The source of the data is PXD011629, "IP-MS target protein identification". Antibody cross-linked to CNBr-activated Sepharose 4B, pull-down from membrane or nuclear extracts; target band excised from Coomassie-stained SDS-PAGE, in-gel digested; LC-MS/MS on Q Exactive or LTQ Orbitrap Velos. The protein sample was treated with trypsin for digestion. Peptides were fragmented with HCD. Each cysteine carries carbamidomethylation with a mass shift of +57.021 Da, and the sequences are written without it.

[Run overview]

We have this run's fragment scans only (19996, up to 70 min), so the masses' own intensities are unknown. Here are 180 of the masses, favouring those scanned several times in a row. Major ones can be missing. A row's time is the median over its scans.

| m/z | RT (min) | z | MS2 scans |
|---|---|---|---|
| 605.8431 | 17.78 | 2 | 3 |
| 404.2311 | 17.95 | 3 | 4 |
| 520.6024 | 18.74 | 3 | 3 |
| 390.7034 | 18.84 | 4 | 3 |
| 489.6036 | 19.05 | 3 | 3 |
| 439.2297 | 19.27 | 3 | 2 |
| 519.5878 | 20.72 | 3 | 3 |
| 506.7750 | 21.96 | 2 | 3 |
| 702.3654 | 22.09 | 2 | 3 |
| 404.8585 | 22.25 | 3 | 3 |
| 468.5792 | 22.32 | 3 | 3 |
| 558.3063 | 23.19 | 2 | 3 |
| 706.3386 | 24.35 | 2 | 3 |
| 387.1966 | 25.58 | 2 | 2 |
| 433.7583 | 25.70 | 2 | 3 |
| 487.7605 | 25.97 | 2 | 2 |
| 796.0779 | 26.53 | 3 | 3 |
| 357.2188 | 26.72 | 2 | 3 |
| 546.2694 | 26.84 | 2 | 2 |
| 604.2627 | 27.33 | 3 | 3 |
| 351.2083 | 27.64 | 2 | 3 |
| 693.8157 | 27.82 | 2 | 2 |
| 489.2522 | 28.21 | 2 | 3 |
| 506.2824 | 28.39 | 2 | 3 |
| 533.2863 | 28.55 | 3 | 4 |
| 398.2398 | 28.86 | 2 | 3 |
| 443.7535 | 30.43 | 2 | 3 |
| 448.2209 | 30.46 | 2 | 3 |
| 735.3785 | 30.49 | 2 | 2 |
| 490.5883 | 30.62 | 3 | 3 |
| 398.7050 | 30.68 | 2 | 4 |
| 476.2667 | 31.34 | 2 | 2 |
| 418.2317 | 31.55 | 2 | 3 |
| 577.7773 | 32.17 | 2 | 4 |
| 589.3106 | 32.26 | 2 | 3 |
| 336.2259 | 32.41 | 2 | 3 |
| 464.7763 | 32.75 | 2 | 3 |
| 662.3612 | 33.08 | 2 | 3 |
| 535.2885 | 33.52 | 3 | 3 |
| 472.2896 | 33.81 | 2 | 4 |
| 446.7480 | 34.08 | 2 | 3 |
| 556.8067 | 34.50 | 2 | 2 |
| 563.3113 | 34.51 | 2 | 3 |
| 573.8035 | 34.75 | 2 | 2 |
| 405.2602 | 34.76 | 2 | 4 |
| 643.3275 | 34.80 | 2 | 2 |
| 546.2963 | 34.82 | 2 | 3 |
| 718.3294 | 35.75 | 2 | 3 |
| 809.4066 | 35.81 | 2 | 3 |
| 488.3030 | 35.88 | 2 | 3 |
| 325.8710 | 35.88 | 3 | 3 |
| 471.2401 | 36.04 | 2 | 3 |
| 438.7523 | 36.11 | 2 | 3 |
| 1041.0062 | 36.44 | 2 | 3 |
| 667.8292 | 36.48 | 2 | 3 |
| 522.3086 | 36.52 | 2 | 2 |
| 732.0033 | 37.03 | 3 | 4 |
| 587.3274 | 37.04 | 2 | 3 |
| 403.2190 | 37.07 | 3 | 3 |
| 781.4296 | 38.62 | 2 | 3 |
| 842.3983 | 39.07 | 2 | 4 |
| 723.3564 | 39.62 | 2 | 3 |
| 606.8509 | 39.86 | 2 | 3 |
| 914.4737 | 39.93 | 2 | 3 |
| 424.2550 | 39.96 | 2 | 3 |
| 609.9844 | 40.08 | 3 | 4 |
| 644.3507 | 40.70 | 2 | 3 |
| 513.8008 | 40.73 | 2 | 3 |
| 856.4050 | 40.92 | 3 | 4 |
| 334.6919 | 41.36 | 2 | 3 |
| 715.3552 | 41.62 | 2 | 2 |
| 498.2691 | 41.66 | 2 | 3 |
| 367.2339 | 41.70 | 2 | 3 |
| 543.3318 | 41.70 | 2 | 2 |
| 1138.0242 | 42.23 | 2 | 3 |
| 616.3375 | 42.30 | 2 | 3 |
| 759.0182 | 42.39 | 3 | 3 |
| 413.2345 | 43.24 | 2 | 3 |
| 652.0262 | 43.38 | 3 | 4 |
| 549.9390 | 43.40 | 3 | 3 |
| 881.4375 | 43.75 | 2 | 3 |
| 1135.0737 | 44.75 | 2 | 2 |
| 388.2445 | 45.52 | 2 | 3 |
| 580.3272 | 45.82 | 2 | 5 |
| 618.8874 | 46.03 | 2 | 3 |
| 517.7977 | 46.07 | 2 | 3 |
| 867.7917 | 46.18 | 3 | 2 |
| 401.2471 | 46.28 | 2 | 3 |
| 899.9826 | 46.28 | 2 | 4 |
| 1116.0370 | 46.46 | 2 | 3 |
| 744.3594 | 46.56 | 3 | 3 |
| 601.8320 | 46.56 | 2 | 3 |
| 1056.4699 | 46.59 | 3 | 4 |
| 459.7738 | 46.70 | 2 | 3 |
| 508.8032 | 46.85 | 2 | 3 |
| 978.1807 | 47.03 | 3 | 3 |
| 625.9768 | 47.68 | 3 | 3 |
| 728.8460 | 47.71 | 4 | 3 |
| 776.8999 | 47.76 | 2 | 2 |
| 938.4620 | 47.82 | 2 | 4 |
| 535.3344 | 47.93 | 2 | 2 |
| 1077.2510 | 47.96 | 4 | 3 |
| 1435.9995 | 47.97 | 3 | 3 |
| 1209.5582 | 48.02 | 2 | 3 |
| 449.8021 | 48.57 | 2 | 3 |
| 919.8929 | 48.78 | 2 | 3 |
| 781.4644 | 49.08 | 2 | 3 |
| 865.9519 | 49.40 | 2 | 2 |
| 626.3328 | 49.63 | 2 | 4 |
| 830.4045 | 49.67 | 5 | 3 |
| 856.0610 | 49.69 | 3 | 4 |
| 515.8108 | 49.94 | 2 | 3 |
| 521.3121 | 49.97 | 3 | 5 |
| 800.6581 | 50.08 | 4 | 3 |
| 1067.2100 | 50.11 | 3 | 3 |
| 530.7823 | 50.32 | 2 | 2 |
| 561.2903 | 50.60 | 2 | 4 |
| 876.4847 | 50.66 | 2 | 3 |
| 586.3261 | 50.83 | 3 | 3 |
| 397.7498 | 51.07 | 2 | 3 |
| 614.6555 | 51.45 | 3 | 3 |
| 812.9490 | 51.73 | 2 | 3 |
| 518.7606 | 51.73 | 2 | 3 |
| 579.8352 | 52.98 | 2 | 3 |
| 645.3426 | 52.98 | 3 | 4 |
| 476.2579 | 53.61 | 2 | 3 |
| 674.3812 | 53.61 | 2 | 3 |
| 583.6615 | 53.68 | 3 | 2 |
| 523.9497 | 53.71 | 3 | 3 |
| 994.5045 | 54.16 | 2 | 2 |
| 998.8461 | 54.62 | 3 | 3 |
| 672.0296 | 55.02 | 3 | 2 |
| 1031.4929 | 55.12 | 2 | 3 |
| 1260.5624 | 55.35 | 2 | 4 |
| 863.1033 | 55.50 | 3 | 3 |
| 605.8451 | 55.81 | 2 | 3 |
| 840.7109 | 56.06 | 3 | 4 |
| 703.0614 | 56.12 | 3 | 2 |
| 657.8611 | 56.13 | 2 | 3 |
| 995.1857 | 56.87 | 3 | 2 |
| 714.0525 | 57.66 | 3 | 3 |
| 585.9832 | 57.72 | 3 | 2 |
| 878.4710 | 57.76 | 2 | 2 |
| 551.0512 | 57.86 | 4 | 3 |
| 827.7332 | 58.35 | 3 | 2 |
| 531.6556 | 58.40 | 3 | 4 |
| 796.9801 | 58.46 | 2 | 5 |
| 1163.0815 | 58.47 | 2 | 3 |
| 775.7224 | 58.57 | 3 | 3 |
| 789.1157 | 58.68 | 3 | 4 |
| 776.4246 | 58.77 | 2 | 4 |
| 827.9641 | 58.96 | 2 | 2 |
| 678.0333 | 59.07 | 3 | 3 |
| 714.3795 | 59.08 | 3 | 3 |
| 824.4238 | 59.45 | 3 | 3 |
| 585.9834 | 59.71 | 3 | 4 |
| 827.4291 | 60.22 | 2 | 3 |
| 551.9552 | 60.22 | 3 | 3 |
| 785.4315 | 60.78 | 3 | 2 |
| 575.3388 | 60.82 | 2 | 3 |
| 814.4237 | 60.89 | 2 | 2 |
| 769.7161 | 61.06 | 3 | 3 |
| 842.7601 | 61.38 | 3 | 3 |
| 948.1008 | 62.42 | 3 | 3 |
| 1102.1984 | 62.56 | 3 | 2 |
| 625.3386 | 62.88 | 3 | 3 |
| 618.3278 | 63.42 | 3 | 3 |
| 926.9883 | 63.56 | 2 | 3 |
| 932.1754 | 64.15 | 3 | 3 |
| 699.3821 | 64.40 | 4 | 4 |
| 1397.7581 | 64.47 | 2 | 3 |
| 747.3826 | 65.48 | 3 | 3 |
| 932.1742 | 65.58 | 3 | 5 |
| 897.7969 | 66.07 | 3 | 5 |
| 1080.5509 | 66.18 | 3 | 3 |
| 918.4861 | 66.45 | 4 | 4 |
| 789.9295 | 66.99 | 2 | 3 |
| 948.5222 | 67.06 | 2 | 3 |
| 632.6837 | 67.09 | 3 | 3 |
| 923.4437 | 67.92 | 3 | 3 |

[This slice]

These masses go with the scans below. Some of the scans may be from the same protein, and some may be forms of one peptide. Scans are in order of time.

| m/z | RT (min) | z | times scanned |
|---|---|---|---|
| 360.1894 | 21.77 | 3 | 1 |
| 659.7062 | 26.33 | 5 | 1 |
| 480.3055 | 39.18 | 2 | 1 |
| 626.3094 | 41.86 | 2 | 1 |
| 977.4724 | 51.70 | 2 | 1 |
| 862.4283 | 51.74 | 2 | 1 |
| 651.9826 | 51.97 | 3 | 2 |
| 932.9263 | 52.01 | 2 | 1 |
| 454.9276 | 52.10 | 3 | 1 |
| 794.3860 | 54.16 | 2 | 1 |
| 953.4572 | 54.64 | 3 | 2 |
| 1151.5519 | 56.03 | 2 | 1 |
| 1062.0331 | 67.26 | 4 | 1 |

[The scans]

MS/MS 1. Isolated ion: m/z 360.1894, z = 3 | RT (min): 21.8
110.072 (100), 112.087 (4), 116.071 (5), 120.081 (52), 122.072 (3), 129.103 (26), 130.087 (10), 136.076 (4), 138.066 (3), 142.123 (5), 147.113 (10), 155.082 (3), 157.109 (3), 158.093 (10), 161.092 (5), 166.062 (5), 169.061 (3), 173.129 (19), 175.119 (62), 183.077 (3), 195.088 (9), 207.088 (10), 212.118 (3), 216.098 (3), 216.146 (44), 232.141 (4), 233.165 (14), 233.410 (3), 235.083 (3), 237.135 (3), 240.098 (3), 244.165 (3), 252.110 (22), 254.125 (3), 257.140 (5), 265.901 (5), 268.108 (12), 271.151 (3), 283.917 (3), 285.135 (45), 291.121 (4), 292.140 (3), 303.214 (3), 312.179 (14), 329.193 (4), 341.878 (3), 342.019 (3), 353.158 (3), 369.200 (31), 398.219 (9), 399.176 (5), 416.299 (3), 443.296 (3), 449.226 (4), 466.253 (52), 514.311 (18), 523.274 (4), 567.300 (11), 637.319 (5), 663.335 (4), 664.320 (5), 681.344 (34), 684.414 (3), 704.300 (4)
Top hit: LFHNTPGHR (confident)
Source protein: Transducin beta-like protein 2 (TBL2, Q9Y4P3, Homo sapiens)
Identified fragments: 110.072 imm H | 175.119 y1 | 466.253 y4 | 120.081 imm F | 285.135 int FH | 681.344 y6 | 369.200 y3 | 252.110 int HN | 233.165 a2 | 312.179 y2 | 567.300 y5 | 158.093 y1-NH3 | 398.219 b3 | 195.088 int GH | 399.176 int FHN | 664.320 y6-NH3 | 257.140 int FH-CO | 112.087 imm R-NH3 | 663.335 y6-H2O | 449.226 y4-NH3 | 292.140 int PGH | 216.098 int NT | 353.158 int HNT | 155.082 int PG | 157.109 y1-H2O

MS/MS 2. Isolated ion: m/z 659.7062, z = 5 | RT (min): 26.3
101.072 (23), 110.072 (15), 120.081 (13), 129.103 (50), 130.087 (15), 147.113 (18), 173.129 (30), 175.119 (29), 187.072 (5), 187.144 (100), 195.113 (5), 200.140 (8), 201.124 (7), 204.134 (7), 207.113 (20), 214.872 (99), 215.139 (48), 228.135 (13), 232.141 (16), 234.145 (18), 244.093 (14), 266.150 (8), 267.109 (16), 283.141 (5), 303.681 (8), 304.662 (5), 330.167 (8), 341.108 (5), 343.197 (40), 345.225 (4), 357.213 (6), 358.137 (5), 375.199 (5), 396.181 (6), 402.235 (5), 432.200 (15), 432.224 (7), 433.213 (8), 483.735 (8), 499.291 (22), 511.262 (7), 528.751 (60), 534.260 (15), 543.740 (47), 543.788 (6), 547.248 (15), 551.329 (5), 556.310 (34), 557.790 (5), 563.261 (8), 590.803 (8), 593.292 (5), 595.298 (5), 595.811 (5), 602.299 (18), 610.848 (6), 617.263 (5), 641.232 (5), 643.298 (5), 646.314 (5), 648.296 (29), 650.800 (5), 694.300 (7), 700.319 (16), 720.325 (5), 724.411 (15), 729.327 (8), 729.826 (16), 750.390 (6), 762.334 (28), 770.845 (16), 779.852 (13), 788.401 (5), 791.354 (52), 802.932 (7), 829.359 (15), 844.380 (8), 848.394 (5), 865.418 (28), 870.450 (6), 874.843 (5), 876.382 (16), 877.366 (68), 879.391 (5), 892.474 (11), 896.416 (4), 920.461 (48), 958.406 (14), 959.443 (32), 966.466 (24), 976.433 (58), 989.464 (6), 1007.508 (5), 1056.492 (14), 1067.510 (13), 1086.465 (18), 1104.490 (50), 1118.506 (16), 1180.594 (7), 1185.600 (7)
Top hit: KFEQSHLHM(ox)SSETQANNELTTN(deam)GHGPPASK (confident)
Source protein: DNA polymerase delta subunit 3 (POLD3, Q15054, Homo sapiens)
Identified fragments: 129.103 y1-H2O | 556.310 y6 | 865.418 y9 | 966.466 y10 | 101.072 imm Q | 499.291 y5 | 147.113 y1 | 602.299 b5-H2O | 234.145 y2 | 770.845 b13-H2O++ | 534.260 y11++ | 110.072 imm H | 130.087 y1-NH3 | 120.081 imm F | 1067.510 y11 | 779.852 b13++ | 590.803 y12++ | 483.735 y10++ | 266.150 int PPA | 433.213 y9++ | 729.327 b12++ | 1180.594 y12 | 750.390 y8 | 870.450 b7 | 1007.508 b8 | 720.325 b12-H2O++ | 646.314 y13-H2O++ | 402.235 y4 | 358.137 int NNE | 848.394 y9-NH3

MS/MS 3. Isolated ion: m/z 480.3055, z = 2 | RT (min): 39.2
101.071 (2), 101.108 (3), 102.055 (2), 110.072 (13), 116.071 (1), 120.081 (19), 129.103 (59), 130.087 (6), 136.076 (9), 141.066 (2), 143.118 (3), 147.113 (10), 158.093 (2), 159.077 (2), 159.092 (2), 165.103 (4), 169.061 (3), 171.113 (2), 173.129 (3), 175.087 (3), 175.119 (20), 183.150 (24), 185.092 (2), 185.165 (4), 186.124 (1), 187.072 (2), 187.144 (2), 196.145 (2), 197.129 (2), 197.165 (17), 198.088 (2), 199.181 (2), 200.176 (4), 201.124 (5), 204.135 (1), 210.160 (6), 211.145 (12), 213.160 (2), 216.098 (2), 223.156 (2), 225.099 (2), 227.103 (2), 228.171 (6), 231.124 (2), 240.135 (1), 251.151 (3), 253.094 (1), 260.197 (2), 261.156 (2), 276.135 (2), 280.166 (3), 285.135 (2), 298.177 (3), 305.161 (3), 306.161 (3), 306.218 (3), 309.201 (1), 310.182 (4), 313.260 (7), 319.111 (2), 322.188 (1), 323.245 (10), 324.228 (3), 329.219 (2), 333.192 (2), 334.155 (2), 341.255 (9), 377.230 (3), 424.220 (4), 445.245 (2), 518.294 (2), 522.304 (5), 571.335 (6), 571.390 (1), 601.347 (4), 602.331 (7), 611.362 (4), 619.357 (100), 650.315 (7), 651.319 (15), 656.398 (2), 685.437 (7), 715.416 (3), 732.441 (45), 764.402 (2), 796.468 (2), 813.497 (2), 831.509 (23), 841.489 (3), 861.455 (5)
Top hit: KVIPSLFR (confident)
Source protein: Inactive ubiquitin thioesterase OTULINL (OTULINL, Q9NUU6, Homo sapiens)
Identified fragments: 619.357 y5 | 732.441 y6 | 831.509 y7 | 175.119 y1 | 120.081 imm F | 211.145 b2-NH3 | 323.245 b3-H2O | 341.255 b3 | 602.331 y5-NH3 | 313.260 a3 | 228.171 b2 | 210.160 b2-H2O | 522.304 y4 | 201.124 int SL | 185.165 int VI-CO | 310.182 y5++ | 200.176 a2 | 601.347 y5-H2O | 298.177 int IPS | 305.161 y2-NH3 | 173.129 int SL-CO | 324.228 b3-NH3 | 101.108 a1 | 280.166 int IPS-H2O | 715.416 y6-NH3 | 158.093 y1-NH3 | 445.245 int PSLF | 185.092 int PS | 813.497 y7-H2O | 213.160 int VI | 322.188 y2

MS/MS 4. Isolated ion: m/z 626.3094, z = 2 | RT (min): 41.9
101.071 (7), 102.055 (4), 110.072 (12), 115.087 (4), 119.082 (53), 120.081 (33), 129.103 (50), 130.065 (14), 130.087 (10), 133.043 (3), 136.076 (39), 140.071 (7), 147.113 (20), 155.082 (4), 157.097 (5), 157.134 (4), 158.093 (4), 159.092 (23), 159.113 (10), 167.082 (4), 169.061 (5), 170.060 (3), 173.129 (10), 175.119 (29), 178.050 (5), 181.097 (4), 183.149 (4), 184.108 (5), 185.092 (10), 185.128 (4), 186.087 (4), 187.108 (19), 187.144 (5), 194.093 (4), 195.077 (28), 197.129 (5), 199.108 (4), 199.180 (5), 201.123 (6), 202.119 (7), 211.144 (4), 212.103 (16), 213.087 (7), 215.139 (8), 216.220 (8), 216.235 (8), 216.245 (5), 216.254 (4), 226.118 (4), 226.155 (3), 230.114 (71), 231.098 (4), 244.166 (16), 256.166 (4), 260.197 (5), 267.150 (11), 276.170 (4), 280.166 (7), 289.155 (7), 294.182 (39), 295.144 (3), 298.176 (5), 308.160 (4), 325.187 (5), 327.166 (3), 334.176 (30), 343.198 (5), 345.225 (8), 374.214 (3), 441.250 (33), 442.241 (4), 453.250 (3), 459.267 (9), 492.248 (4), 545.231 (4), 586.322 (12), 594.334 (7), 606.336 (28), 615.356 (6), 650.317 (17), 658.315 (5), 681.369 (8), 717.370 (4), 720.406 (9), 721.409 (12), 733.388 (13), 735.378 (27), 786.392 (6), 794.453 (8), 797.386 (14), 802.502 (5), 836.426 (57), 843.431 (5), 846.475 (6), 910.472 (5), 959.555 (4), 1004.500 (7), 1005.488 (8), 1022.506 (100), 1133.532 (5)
Top hit: TQWTEFNGIR (confident)
Source protein: Inactive ubiquitin thioesterase OTULINL (OTULINL, Q9NUU6, Homo sapiens)
Identified fragments: 1022.506 y8 | 230.114 b2 | 836.426 y7 | 120.081 imm F | 175.119 y1 | 606.336 y5 | 735.378 y6 | 159.092 imm W | 212.103 b2-H2O | 459.267 y4 | 345.225 y3 | 1005.488 y8-NH3 | 202.119 a2 | 213.087 b2-NH3 | 1004.500 y8-H2O | 101.071 imm Q | 1133.532 y9-NH3 | 158.093 y1-NH3 | 442.241 y4-NH3 | 102.055 imm E | 717.370 y6-H2O

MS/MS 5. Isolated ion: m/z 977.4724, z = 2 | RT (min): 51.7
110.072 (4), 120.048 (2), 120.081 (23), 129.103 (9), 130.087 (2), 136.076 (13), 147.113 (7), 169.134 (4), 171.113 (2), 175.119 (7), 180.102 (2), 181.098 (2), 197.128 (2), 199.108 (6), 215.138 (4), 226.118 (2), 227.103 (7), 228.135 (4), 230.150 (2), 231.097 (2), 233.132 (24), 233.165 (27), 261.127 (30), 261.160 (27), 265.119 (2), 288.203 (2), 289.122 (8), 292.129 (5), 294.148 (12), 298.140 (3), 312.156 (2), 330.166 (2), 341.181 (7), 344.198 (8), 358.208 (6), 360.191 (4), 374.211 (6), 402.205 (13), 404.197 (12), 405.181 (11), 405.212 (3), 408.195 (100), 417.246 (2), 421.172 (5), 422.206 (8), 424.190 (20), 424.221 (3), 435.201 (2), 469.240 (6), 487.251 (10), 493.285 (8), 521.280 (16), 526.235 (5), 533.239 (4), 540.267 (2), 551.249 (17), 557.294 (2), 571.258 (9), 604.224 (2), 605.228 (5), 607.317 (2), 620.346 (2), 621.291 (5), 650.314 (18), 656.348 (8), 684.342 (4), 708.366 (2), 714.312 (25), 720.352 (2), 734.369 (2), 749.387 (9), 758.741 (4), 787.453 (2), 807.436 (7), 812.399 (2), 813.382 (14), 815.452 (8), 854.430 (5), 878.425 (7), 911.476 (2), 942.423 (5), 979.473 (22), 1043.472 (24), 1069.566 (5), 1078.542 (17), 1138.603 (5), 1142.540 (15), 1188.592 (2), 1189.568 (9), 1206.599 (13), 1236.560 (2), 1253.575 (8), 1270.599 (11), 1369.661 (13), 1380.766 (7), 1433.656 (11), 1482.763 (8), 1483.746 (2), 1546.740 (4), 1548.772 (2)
Top hit: FIM(ox)LYQVTEVYEQM(ox)K (confident)
Source protein: Inactive ubiquitin thioesterase OTULINL (OTULINL, Q9NUU6, Homo sapiens)
Identified fragments: 408.195 b3 | 261.127 int IM(ox) | 261.160 b2 | 233.165 a2 | 714.312 y5 | 1043.472 y8 | 233.132 int IM(ox)-CO | 120.081 imm F | 979.473 y8-CH4SO | 424.190 int M(ox)LY | 650.314 y5-CH4SO | 1078.542 y9-CH4SO | 551.249 y4 | 521.280 b4 | 1142.540 y9 | 813.382 y6 | 1206.599 y10-CH4SO | 1369.661 y11-CH4SO | 136.076 imm Y | 404.197 y3-H2O | 294.148 y2 | 1270.599 y10 | 1433.656 y11 | 405.181 y3-NH3 | 487.251 y4-CH4SO | 749.387 y6-CH4SO | 129.103 y1-H2O | 656.348 a5 | 344.198 b3-CH4SO | 493.285 a4 | 422.206 y3 | 1253.575 y10-NH3 | 147.113 y1 | 878.425 y7-CH4SO | 374.211 int IM(ox)L | 358.208 y3-CH4SO | 942.423 y7 | 421.172 int YEQ | 292.129 int YQ | 684.342 b5 | 1546.740 y12 | 533.239 y4-H2O | 228.135 int QV | 405.212 int LYQ | 130.087 y1-NH3 | 620.346 b5-CH4SO | 231.097 int TE | 312.156 int VTE-H2O | 330.166 int VTE | 911.476 b7 | 812.399 b6 | 230.150 y2-CH4SO

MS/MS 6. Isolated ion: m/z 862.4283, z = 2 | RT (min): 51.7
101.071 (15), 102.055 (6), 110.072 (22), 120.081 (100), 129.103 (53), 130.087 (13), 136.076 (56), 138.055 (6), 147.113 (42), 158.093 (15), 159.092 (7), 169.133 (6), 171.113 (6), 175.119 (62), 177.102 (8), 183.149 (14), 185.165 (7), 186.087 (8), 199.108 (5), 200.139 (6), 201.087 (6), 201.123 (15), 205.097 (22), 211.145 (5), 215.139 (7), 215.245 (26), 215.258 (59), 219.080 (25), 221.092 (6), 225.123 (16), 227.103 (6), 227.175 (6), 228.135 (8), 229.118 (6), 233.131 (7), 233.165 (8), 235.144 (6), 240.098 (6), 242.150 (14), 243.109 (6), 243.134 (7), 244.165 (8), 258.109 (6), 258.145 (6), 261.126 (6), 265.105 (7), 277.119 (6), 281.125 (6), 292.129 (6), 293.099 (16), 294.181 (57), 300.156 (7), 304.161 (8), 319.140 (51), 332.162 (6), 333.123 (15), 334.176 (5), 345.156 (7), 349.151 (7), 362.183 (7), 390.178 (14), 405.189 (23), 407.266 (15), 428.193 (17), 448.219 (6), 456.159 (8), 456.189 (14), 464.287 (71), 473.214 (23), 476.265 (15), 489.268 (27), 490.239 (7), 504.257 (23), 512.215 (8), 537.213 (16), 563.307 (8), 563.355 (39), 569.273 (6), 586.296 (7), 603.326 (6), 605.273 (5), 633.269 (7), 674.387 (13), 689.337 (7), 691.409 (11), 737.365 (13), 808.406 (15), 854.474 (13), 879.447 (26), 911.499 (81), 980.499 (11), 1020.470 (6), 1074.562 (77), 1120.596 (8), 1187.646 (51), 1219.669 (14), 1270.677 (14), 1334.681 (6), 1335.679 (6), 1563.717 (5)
Top hit: FGNAM(ox)LYGYQVGLFK (confident)
Source protein: Serine beta-lactamase-like protein LACTB, mitochondrial (LACTB, P83111, Homo sapiens)
Identified fragments: 120.081 imm F | 911.499 y8 | 1074.562 y9 | 464.287 y4 | 294.181 y2 | 136.076 imm Y | 129.103 y1-H2O | 319.140 b3 | 1187.646 y10 | 147.113 y1 | 563.355 y5 | 219.080 int AM(ox) | 473.214 b5-CH4SO | 205.097 b2 | 537.213 b5 | 101.071 imm Q | 333.123 int NAM(ox) | 158.093 int NA-CO | 407.266 y3 | 390.178 b4 | 1270.677 y11-CH4SO | 130.087 y1-NH3 | 854.474 y7 | 674.387 y6-NH3 | 691.409 y6 | 228.135 int QV | 177.102 a2 | 512.215 int YGYQ | 186.087 int NA | 349.151 int GYQ | 586.296 b6-CH4SO | 633.269 b6-NH3 | 362.183 a4 | 233.131 int M(ox)L-CO | 243.109 int GNA | 200.139 int QV-CO | 171.113 int GL | 332.162 int AM(ox)L | 1335.679 y11 M+1 | 1334.681 y11 | 292.129 int YQ | 261.126 int M(ox)L | 221.092 int YG | 448.219 int GYQV | 334.176 int LYG

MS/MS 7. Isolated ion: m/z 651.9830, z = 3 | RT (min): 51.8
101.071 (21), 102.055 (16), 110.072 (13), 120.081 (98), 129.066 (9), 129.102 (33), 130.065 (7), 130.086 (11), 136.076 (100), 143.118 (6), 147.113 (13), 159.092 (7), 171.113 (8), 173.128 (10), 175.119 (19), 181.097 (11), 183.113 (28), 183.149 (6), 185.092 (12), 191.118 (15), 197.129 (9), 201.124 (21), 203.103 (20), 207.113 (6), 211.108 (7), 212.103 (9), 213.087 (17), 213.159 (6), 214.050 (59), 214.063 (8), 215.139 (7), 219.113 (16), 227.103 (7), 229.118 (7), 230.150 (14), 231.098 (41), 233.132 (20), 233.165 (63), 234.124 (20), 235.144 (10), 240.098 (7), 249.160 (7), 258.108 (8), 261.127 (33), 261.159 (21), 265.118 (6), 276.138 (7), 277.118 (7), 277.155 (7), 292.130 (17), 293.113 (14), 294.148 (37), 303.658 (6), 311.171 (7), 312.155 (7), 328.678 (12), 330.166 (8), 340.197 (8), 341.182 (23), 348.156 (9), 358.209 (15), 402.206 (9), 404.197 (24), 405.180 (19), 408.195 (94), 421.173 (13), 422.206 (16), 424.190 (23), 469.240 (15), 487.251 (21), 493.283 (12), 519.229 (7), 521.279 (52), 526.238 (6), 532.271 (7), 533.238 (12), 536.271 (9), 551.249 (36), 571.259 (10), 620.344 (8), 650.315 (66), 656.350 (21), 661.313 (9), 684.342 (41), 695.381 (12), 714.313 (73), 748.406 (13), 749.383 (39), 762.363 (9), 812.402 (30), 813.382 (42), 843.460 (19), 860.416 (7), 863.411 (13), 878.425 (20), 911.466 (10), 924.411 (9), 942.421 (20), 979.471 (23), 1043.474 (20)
The same neutral mass as scan 5, in a different charge state and at about the same time. The peaks in common include that scan's y1, y2, y3, y4, y5, y6, y7 and y8.
Top hit: FIM(ox)LYQVTEVYEQM(ox)K (confident)
Source protein: Inactive ubiquitin thioesterase OTULINL (OTULINL, Q9NUU6, Homo sapiens)
Identified fragments: 136.076 imm Y | 120.081 imm F | 408.195 b3 | 714.313 y5 | 650.315 y5-CH4SO | 233.165 a2 | 521.279 b4 | 813.382 y6 | 231.098 int TE | 684.342 b5 | 749.383 y6-CH4SO | 294.148 y2 | 551.249 y4 | 129.102 y1-H2O | 261.127 int IM(ox) | 812.402 b6 | 183.113 int VT-H2O | 404.197 y3-H2O | 424.190 int M(ox)LY | 979.471 y8-CH4SO | 201.124 int VT | 261.159 b2 | 487.251 y4-CH4SO | 101.071 imm Q | 656.350 a5 | 878.425 y7-CH4SO | 233.132 int IM(ox)-CO | 942.421 y7 | 203.103 int TE-CO | 1043.474 y8 | 405.180 y3-NH3 | 292.130 int YQ | 213.087 int TE-H2O | 102.055 imm E | 422.206 y3 | 358.209 y3-CH4SO | 230.150 y2-CH4SO | 293.113 int YE | 421.173 int YEQ | 748.406 b6-CH4SO | 147.113 y1 | 533.238 y4-H2O | 493.283 a4 | 130.086 y1-NH3 | 173.128 int VT-CO | 911.466 b7 | 924.411 y7-H2O | 330.166 int VTE | 620.344 b5-CH4SO | 258.108 int EQ | 277.155 int LY | 229.118 int EV | 249.160 int LY-CO | 276.138 y2-H2O | 277.118 y2-NH3 | 240.098 int EQ-H2O | 211.108 int EV-H2O | 312.155 int VTE-H2O | 265.118 int YE-CO

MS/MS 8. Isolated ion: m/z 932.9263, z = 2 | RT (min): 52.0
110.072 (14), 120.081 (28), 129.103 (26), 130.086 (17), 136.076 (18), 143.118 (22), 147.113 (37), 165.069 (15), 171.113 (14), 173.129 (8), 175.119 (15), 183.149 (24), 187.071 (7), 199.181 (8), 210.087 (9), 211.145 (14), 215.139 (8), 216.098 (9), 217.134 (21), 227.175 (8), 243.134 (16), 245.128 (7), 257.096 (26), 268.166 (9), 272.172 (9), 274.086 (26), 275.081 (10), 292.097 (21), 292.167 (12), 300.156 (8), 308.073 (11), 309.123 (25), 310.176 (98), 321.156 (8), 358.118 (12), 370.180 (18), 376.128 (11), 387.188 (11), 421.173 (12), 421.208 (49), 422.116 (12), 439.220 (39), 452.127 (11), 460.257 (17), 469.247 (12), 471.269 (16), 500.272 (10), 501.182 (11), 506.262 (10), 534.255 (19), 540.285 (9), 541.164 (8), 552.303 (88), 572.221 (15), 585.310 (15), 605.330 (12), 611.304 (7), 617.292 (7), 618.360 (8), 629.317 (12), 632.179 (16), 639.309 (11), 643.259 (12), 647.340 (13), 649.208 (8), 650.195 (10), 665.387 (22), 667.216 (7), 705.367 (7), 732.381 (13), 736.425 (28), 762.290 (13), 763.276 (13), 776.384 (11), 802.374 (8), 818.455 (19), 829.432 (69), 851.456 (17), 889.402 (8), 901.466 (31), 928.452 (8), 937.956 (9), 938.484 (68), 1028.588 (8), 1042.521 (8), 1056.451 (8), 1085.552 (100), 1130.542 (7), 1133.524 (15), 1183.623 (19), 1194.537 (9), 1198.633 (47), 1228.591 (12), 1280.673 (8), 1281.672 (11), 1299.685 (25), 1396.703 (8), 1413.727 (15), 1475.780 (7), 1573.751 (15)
Top hit: GSM(ox)CNTLFSDAILEYK (confident)
Source protein: Inactive ubiquitin thioesterase OTULINL (OTULINL, Q9NUU6, Homo sapiens)
Identified fragments: 1085.552 y9 | 310.176 y2 | 552.303 y4 | 938.484 y8 | 421.208 y3-H2O | 1198.633 y10 | 439.220 y3 | 147.113 y1 | 120.081 imm F | 736.425 y6 | 274.086 b3-H2O | 129.103 y1-H2O | 1299.685 y11 | 665.387 y5 | 292.097 b3 | 136.076 imm Y | 130.086 y1-NH3 | 851.456 y7 | 243.134 int LE | 1573.751 y13 | 1413.727 y12 | 762.290 b7-H2O | 763.276 b7-NH3 | 422.116 int M(ox)CN | 292.167 y2-H2O | 421.173 int FSDA | 358.118 int CNT-H2O | 376.128 int CNT | 308.073 int M(ox)C | 387.188 int SDAI | 1281.672 y11-H2O | 452.127 b4 | 650.195 b6-NH3 | 275.081 int CN | 216.098 int NT | 227.175 int IL | 300.156 int DAI | 649.208 b6-H2O | 199.181 int IL-CO | 1396.703 y12-NH3 | 215.139 int TL | 187.071 int DA | 667.216 b6
Probably mixed in: AVPIPPHPIYIPPSM(ox)M(ox)EHTLPPPPSGLPFNAQPR [z=4] - 171.113 b2 | 175.119 y1 | 268.166 b3 | 272.172 y2 | 471.269 y4 | 585.310 y5 | 732.381 y6 | 829.432 y7 | 1183.623 y11 | 1280.673 y12

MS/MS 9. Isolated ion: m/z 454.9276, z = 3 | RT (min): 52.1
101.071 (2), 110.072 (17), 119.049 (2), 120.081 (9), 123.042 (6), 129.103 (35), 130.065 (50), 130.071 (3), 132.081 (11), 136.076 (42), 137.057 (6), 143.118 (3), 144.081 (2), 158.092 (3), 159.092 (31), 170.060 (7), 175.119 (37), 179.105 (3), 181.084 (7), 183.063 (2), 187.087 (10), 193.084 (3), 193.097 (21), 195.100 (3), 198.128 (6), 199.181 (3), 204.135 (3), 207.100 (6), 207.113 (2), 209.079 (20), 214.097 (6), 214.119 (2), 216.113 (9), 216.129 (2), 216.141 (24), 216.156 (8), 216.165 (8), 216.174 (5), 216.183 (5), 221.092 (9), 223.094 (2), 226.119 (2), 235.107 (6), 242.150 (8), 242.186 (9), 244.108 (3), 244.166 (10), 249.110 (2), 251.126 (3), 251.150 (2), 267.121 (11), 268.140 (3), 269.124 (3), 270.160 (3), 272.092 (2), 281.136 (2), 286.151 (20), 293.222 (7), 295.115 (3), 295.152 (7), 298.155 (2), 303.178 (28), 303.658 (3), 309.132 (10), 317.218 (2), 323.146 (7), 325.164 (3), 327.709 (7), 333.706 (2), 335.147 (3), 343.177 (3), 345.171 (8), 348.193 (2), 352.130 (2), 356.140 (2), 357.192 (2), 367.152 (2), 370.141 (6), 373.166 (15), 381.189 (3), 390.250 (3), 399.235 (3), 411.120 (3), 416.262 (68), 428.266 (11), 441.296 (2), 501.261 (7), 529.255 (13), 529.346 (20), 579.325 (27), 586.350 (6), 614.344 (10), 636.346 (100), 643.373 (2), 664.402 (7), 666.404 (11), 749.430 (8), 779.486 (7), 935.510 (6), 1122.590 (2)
Top hit: LKWWIGYLQR (confident)
Source protein: Inactive ubiquitin thioesterase OTULINL (OTULINL, Q9NUU6, Homo sapiens)
Identified fragments: 636.346 y5 | 416.262 y3 | 136.076 imm Y | 175.119 y1 | 159.092 imm W | 303.178 y2 | 579.325 y4 | 193.097 int GY-CO | 286.151 y2-NH3 | 373.166 int WW | 428.266 b3 | 614.344 b4 | 242.186 b2 | 221.092 int GY | 345.171 int WW-CO | 242.150 int LQ | 749.430 y6 | 501.261 int KWW | 935.510 y7 | 586.350 a4 | 399.235 y3-NH3 | 158.092 y1-NH3 | 101.071 imm Q | 357.192 int WIG

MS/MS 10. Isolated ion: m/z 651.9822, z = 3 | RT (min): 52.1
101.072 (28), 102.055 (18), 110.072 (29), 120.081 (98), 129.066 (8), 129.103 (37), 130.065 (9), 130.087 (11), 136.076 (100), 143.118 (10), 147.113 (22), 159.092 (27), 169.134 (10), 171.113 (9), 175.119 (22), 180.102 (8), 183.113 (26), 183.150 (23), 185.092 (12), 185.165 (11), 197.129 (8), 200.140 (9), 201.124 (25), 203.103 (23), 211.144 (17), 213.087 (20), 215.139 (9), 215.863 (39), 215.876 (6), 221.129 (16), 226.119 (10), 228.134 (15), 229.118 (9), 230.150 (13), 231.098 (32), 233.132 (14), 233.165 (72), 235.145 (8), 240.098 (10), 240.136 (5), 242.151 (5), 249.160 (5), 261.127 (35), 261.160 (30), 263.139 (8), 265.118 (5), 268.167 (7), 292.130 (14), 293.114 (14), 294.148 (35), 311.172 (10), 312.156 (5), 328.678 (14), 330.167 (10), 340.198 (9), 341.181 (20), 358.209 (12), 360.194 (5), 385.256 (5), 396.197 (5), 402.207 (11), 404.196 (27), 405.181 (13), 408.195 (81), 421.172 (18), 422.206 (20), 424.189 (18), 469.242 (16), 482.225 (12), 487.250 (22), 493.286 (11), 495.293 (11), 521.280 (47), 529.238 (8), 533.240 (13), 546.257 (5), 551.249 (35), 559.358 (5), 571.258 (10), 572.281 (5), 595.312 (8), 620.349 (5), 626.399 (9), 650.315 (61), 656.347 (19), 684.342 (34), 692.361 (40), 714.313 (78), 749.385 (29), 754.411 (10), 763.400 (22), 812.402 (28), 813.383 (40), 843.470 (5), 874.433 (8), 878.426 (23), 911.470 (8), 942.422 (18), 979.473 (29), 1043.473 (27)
The same precursor as scan 7 and at about the same time. The peaks in common include scan 7's y1, y2, y3, y4, y5, y6, y7 and y8.
Top hit: FIM(ox)LYQVTEVYEQM(ox)K (confident)
Source protein: Inactive ubiquitin thioesterase OTULINL (OTULINL, Q9NUU6, Homo sapiens)
Identified fragments: 136.076 imm Y | 120.081 imm F | 408.195 b3 | 714.313 y5 | 233.165 a2 | 650.315 y5-CH4SO | 521.280 b4 | 813.383 y6 | 129.103 y1-H2O | 294.148 y2 | 551.249 y4 | 261.127 int IM(ox) | 684.342 b5 | 231.098 int TE | 261.160 b2 | 979.473 y8-CH4SO | 749.385 y6-CH4SO | 812.402 b6 | 101.072 imm Q | 1043.473 y8 | 404.196 y3-H2O | 183.113 int VT-H2O | 201.124 int VT | 878.426 y7-CH4SO | 203.103 int TE-CO | 487.250 y4-CH4SO | 147.113 y1 | 422.206 y3 | 213.087 int TE-H2O | 656.347 a5 | 102.055 imm E | 421.172 int YEQ | 942.422 y7 | 424.189 int M(ox)LY | 228.134 int QV | 233.132 int IM(ox)-CO | 292.130 int YQ | 293.114 int YE | 405.181 y3-NH3 | 230.150 y2-CH4SO | 533.240 y4-H2O | 358.209 y3-CH4SO | 130.087 y1-NH3 | 493.286 a4 | 330.167 int VTE | 229.118 int EV | 200.140 int QV-CO | 235.145 int VY-CO | 911.470 b7 | 263.139 int VY | 620.349 b5-CH4SO | 312.156 int VTE-H2O | 265.118 int YE-CO

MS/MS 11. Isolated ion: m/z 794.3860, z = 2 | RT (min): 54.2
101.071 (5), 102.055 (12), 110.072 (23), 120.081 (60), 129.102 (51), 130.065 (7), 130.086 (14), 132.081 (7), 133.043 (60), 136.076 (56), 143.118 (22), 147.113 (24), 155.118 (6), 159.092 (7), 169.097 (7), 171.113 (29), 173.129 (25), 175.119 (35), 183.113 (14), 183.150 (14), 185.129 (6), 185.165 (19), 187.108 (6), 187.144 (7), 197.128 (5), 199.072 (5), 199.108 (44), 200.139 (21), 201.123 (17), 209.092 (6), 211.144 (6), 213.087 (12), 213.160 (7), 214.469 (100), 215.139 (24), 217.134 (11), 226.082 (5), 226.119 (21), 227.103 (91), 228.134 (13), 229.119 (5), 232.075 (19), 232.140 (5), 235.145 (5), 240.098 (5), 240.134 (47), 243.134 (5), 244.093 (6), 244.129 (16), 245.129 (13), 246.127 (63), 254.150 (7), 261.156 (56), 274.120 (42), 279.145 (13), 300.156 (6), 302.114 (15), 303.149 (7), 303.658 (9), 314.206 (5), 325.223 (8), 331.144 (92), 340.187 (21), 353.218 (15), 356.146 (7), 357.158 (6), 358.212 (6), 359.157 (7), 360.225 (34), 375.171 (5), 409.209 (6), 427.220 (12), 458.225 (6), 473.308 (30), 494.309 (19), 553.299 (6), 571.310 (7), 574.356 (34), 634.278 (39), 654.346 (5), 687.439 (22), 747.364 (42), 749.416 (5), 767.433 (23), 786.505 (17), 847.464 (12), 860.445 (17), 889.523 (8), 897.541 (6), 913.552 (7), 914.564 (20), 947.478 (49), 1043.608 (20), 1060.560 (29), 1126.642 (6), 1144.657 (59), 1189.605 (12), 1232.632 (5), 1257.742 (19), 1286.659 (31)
Top hit: DWPEISLLTENDR (confident)
Source protein: Inactive ubiquitin thioesterase OTULINL (OTULINL, Q9NUU6, Homo sapiens)
Identified fragments: 947.478 y8 | 274.120 a2 | 747.364 y6 | 634.278 y5 | 175.119 y1 | 1286.659 y11 | 1060.560 y9 | 860.445 y7 | 302.114 b2 | 102.055 imm E | 1189.605 y10 | 159.092 imm W
Probably mixed in: VACITEQVLTLVNK [z=2] - 147.113 y1 | 171.113 b2 | 261.156 y2 | 331.144 b3 | 360.225 y3 | 473.308 y4 | 574.356 y5 | 687.439 y6 | 786.505 y7 | 914.564 y8 | 1043.608 y9 | 1144.657 y10 | 1257.742 y11

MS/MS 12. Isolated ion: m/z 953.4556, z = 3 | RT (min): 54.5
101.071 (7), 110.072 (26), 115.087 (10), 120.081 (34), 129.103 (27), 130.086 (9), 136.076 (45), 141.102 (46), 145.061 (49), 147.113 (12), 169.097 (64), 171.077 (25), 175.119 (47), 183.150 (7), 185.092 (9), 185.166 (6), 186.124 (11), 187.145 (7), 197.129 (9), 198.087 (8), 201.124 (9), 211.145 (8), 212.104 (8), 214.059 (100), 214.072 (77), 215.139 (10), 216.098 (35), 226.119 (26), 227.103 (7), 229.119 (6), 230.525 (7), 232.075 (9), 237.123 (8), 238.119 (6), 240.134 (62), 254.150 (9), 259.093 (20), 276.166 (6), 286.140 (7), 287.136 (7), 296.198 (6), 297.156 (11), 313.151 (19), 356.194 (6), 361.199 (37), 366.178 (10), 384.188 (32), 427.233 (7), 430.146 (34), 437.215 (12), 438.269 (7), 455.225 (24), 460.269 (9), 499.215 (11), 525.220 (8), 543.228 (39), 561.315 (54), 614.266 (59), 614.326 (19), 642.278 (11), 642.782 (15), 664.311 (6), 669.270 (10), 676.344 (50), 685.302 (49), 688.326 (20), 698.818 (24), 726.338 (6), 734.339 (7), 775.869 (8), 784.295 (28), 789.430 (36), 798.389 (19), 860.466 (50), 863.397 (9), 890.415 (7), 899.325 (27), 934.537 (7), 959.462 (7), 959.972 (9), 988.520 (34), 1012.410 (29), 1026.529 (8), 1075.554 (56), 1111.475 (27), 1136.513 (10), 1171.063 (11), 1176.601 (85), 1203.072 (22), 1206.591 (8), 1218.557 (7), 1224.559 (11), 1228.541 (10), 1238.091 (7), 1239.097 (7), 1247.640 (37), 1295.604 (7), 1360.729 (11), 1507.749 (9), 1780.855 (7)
Top hit: SGAPAAGSDQVHSWM(ox)LATSQALDTVWR (confident)
Source protein: Inactive ubiquitin thioesterase OTULINL (OTULINL, Q9NUU6, Homo sapiens)
Identified fragments: 1176.601 y10 | 240.134 int APA | 1075.554 y9 | 561.315 y4 | 860.466 y7 | 676.344 y5 | 145.061 b2 | 175.119 y1 | 361.199 y2 | 1247.640 y11 | 789.430 y6 | 216.098 b3 | 988.520 y8 | 384.188 b5 | 110.072 imm H | 226.119 int GAP | 455.225 b6 | 313.151 b4 | 437.215 b6-H2O | 297.156 int GAPA | 1360.729 y12 | 499.215 int PAAGSD | 366.178 b5-H2O | 959.972 y16++ M+1 | 1507.749 y13 | 460.269 y3 | 198.087 b3-H2O | 1780.855 y15 | 287.136 int SQA | 1238.091 y22++ | 427.233 a6 | 959.462 y16++ | 101.071 imm Q | 356.194 a5

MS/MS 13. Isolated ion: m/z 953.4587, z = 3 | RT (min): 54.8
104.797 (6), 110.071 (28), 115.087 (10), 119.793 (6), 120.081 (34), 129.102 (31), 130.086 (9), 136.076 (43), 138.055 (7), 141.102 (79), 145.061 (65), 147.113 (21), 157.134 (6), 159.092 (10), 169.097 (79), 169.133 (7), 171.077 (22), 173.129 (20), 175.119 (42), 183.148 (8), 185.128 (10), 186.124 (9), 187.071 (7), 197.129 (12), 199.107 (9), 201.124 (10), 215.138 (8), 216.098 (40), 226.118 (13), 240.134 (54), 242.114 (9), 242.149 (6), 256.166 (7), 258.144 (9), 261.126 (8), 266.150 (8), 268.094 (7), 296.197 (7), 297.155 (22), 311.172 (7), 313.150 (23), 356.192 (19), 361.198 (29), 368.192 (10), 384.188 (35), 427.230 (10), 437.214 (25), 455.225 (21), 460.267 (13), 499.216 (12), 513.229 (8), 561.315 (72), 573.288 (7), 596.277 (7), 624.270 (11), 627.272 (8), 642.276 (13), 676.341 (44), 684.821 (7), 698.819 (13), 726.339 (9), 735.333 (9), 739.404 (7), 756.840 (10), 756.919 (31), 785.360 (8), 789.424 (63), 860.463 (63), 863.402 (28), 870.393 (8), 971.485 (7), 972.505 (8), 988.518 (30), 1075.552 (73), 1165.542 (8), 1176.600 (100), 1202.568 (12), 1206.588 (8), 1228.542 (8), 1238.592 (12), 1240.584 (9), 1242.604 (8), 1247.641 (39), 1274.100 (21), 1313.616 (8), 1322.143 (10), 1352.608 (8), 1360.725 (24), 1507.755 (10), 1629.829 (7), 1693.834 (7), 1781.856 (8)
The same precursor as scan 12 and at about the same time. The peaks in common include that scan's y6, y7, y8, y9, y10, y11, y12 and y13.
Top hit: SGAPAAGSDQVHSWM(ox)LATSQALDTVWR (confident)
Source protein: Inactive ubiquitin thioesterase OTULINL (OTULINL, Q9NUU6, Homo sapiens)
Identified fragments: 1176.600 y10 | 141.102 int AP-CO | 169.097 int AP | 1075.552 y9 | 561.315 y4 | 145.061 b2 | 860.463 y7 | 789.424 y6 | 240.134 int APA | 676.341 y5 | 175.119 y1 | 216.098 b3 | 1247.641 y11 | 384.188 b5 | 988.518 y8 | 361.198 y2 | 110.071 imm H | 437.214 b6-H2O | 1360.725 y12 | 313.150 b4 | 297.155 int GAPA | 455.225 b6 | 173.129 int TV-CO | 356.192 a5 | 226.118 int GAP | 460.267 y3 | 1202.568 y21++ | 499.216 int PAAGSD | 185.128 int LA | 1322.143 y24++ | 159.092 imm W | 427.230 a6 | 201.124 int TV | 1507.755 y13 | 1240.584 b25-H2O++ | 1313.616 y24-NH3++ | 261.126 int M(ox)L | 971.485 y8-NH3 | 1629.829 y14-CH4SO | 1693.834 y14 | 311.172 int APAA | 157.134 int LA-CO

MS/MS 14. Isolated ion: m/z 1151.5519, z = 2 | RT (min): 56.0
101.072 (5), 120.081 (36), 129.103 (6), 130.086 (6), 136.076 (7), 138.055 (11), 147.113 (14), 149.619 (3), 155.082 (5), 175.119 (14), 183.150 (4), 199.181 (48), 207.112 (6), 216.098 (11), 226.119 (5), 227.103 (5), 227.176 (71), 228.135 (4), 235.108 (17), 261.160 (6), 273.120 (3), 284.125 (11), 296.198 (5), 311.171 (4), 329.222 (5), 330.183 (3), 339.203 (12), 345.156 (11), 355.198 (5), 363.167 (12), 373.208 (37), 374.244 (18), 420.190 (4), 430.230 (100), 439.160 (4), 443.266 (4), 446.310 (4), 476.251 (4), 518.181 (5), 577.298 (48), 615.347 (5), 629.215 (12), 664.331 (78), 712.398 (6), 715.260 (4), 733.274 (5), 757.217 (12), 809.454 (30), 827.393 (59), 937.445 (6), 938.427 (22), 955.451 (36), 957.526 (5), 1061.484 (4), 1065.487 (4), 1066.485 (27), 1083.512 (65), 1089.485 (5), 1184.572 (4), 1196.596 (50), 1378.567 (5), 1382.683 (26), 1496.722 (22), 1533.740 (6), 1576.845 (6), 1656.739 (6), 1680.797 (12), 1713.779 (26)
Top hit: LLFSQGCNWIQQYSFGPEK (confident)
Source protein: Inactive ubiquitin thioesterase OTULINL (OTULINL, Q9NUU6, Homo sapiens)
Identified fragments: 430.230 y4 | 664.331 y6 | 227.176 b2 | 1083.512 y9 | 827.393 y7 | 1196.596 y10 | 577.298 y5 | 199.181 a2 | 373.208 y3 | 120.081 imm F | 955.451 y8 | 1066.485 y9-NH3 | 1713.779 y14 | 1382.683 y11 | 938.427 y8-NH3 | 1496.722 y12 | 374.244 b3 | 235.108 int FS | 147.113 y1 | 363.167 int FSQ | 345.156 int FSQ-H2O | 216.098 int SQ | 284.125 int GPE | 136.076 imm Y | 937.445 y8-H2O | 261.160 int LF | 129.103 y1-H2O | 130.086 y1-NH3 | 207.112 int FS-CO | 1656.739 y13 | 1089.485 b9-NH3 | 155.082 int GP | 518.181 int GCNW | 355.198 y3-H2O | 227.103 int PE | 101.072 imm Q | 476.251 int LFSQ | 420.190 int QQY | 443.266 b4-H2O | 273.120 int SQG

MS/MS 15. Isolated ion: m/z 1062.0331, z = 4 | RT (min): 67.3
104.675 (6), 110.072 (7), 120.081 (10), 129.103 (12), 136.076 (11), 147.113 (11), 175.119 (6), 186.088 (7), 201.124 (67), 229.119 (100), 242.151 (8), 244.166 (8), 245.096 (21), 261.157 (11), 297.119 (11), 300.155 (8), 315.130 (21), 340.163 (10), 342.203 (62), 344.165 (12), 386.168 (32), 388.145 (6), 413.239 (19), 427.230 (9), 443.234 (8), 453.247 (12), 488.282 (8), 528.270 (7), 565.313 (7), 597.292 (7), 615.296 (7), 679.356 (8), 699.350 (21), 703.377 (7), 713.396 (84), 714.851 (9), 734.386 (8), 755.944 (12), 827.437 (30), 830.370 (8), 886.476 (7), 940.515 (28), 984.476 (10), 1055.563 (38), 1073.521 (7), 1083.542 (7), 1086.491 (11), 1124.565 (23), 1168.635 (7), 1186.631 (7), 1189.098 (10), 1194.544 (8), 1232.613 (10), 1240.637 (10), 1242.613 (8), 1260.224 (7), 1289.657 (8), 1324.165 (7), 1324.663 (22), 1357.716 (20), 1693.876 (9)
Top hit: DLIADSNPM(ox)VVANAVAALSEISESHPNSN(deam)LLDLNPQNINK (possible) or DLIADSNPM(ox)VVANAVAALSEISESHPN(deam)SNLLDLNPQNINK (unlikely)
Source protein: AP-2 complex subunit beta (AP2B1, P63010, Homo sapiens), if the peptide is right
Identified fragments for the first candidate: 229.119 b2 | 713.396 y6 | 201.124 a2 | 342.203 b3 | 1055.563 y9 | 827.437 y7 | 940.515 y8 | 1124.565 y20++ | 1324.663 b26++ | 245.096 int PM(ox) | 413.239 b4 | 453.247 int LNPQ | 344.165 int PM(ox)V | 129.103 y1-H2O | 261.157 y2 | 147.113 y1 | 1189.098 y21++ | 340.163 int NPQ | 1232.613 y22++ | 300.155 int IAD | 488.282 y4 | 443.234 int PM(ox)VV | 1242.613 b12 | 242.151 int AVA | 615.296 b6 | 1168.635 y10 | 528.270 b5 | 186.088 int AN | 597.292 b6-H2O | 110.072 imm H | 388.145 int ADSN

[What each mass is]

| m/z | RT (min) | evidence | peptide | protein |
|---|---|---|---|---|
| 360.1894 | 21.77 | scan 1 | LFHNTPGHR | TBL2 |
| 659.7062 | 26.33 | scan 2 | KFEQSHLHM(ox)SSETQANNELTTN(deam)GHGPPASK | POLD3 |
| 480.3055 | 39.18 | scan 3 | KVIPSLFR | OTULINL |
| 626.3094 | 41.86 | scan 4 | TQWTEFNGIR | OTULINL |
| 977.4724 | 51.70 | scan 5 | FIM(ox)LYQVTEVYEQM(ox)K | OTULINL |
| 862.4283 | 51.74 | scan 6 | FGNAM(ox)LYGYQVGLFK | LACTB |
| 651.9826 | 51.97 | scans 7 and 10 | FIM(ox)LYQVTEVYEQM(ox)K | OTULINL |
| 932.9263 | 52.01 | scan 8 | GSM(ox)CNTLFSDAILEYK | OTULINL |
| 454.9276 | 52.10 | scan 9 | LKWWIGYLQR | OTULINL |
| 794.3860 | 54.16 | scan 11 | DWPEISLLTENDR | OTULINL |
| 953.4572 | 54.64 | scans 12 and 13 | SGAPAAGSDQVHSWM(ox)LATSQALDTVWR | OTULINL |
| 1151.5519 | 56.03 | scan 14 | LLFSQGCNWIQQYSFGPEK | OTULINL |
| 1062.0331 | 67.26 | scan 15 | DLIADSNPM(ox)VVANAVAALSEISESHPNSN(deam)LLDLNPQNINK (only a guess) | AP2B1, if the peptide is right |

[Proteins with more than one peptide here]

- Scans 3, 4, 5, 7, 8, 9, 10, 11, 12, 13 and 14: 8 peptides of Inactive ubiquitin thioesterase OTULINL (OTULINL, Q9NUU6, Homo sapiens). These scans cover residues 16-42, 73-82, 171-189, 208-217, 223-238, 245-259, 262-269 and 337-349 of its 356 residues.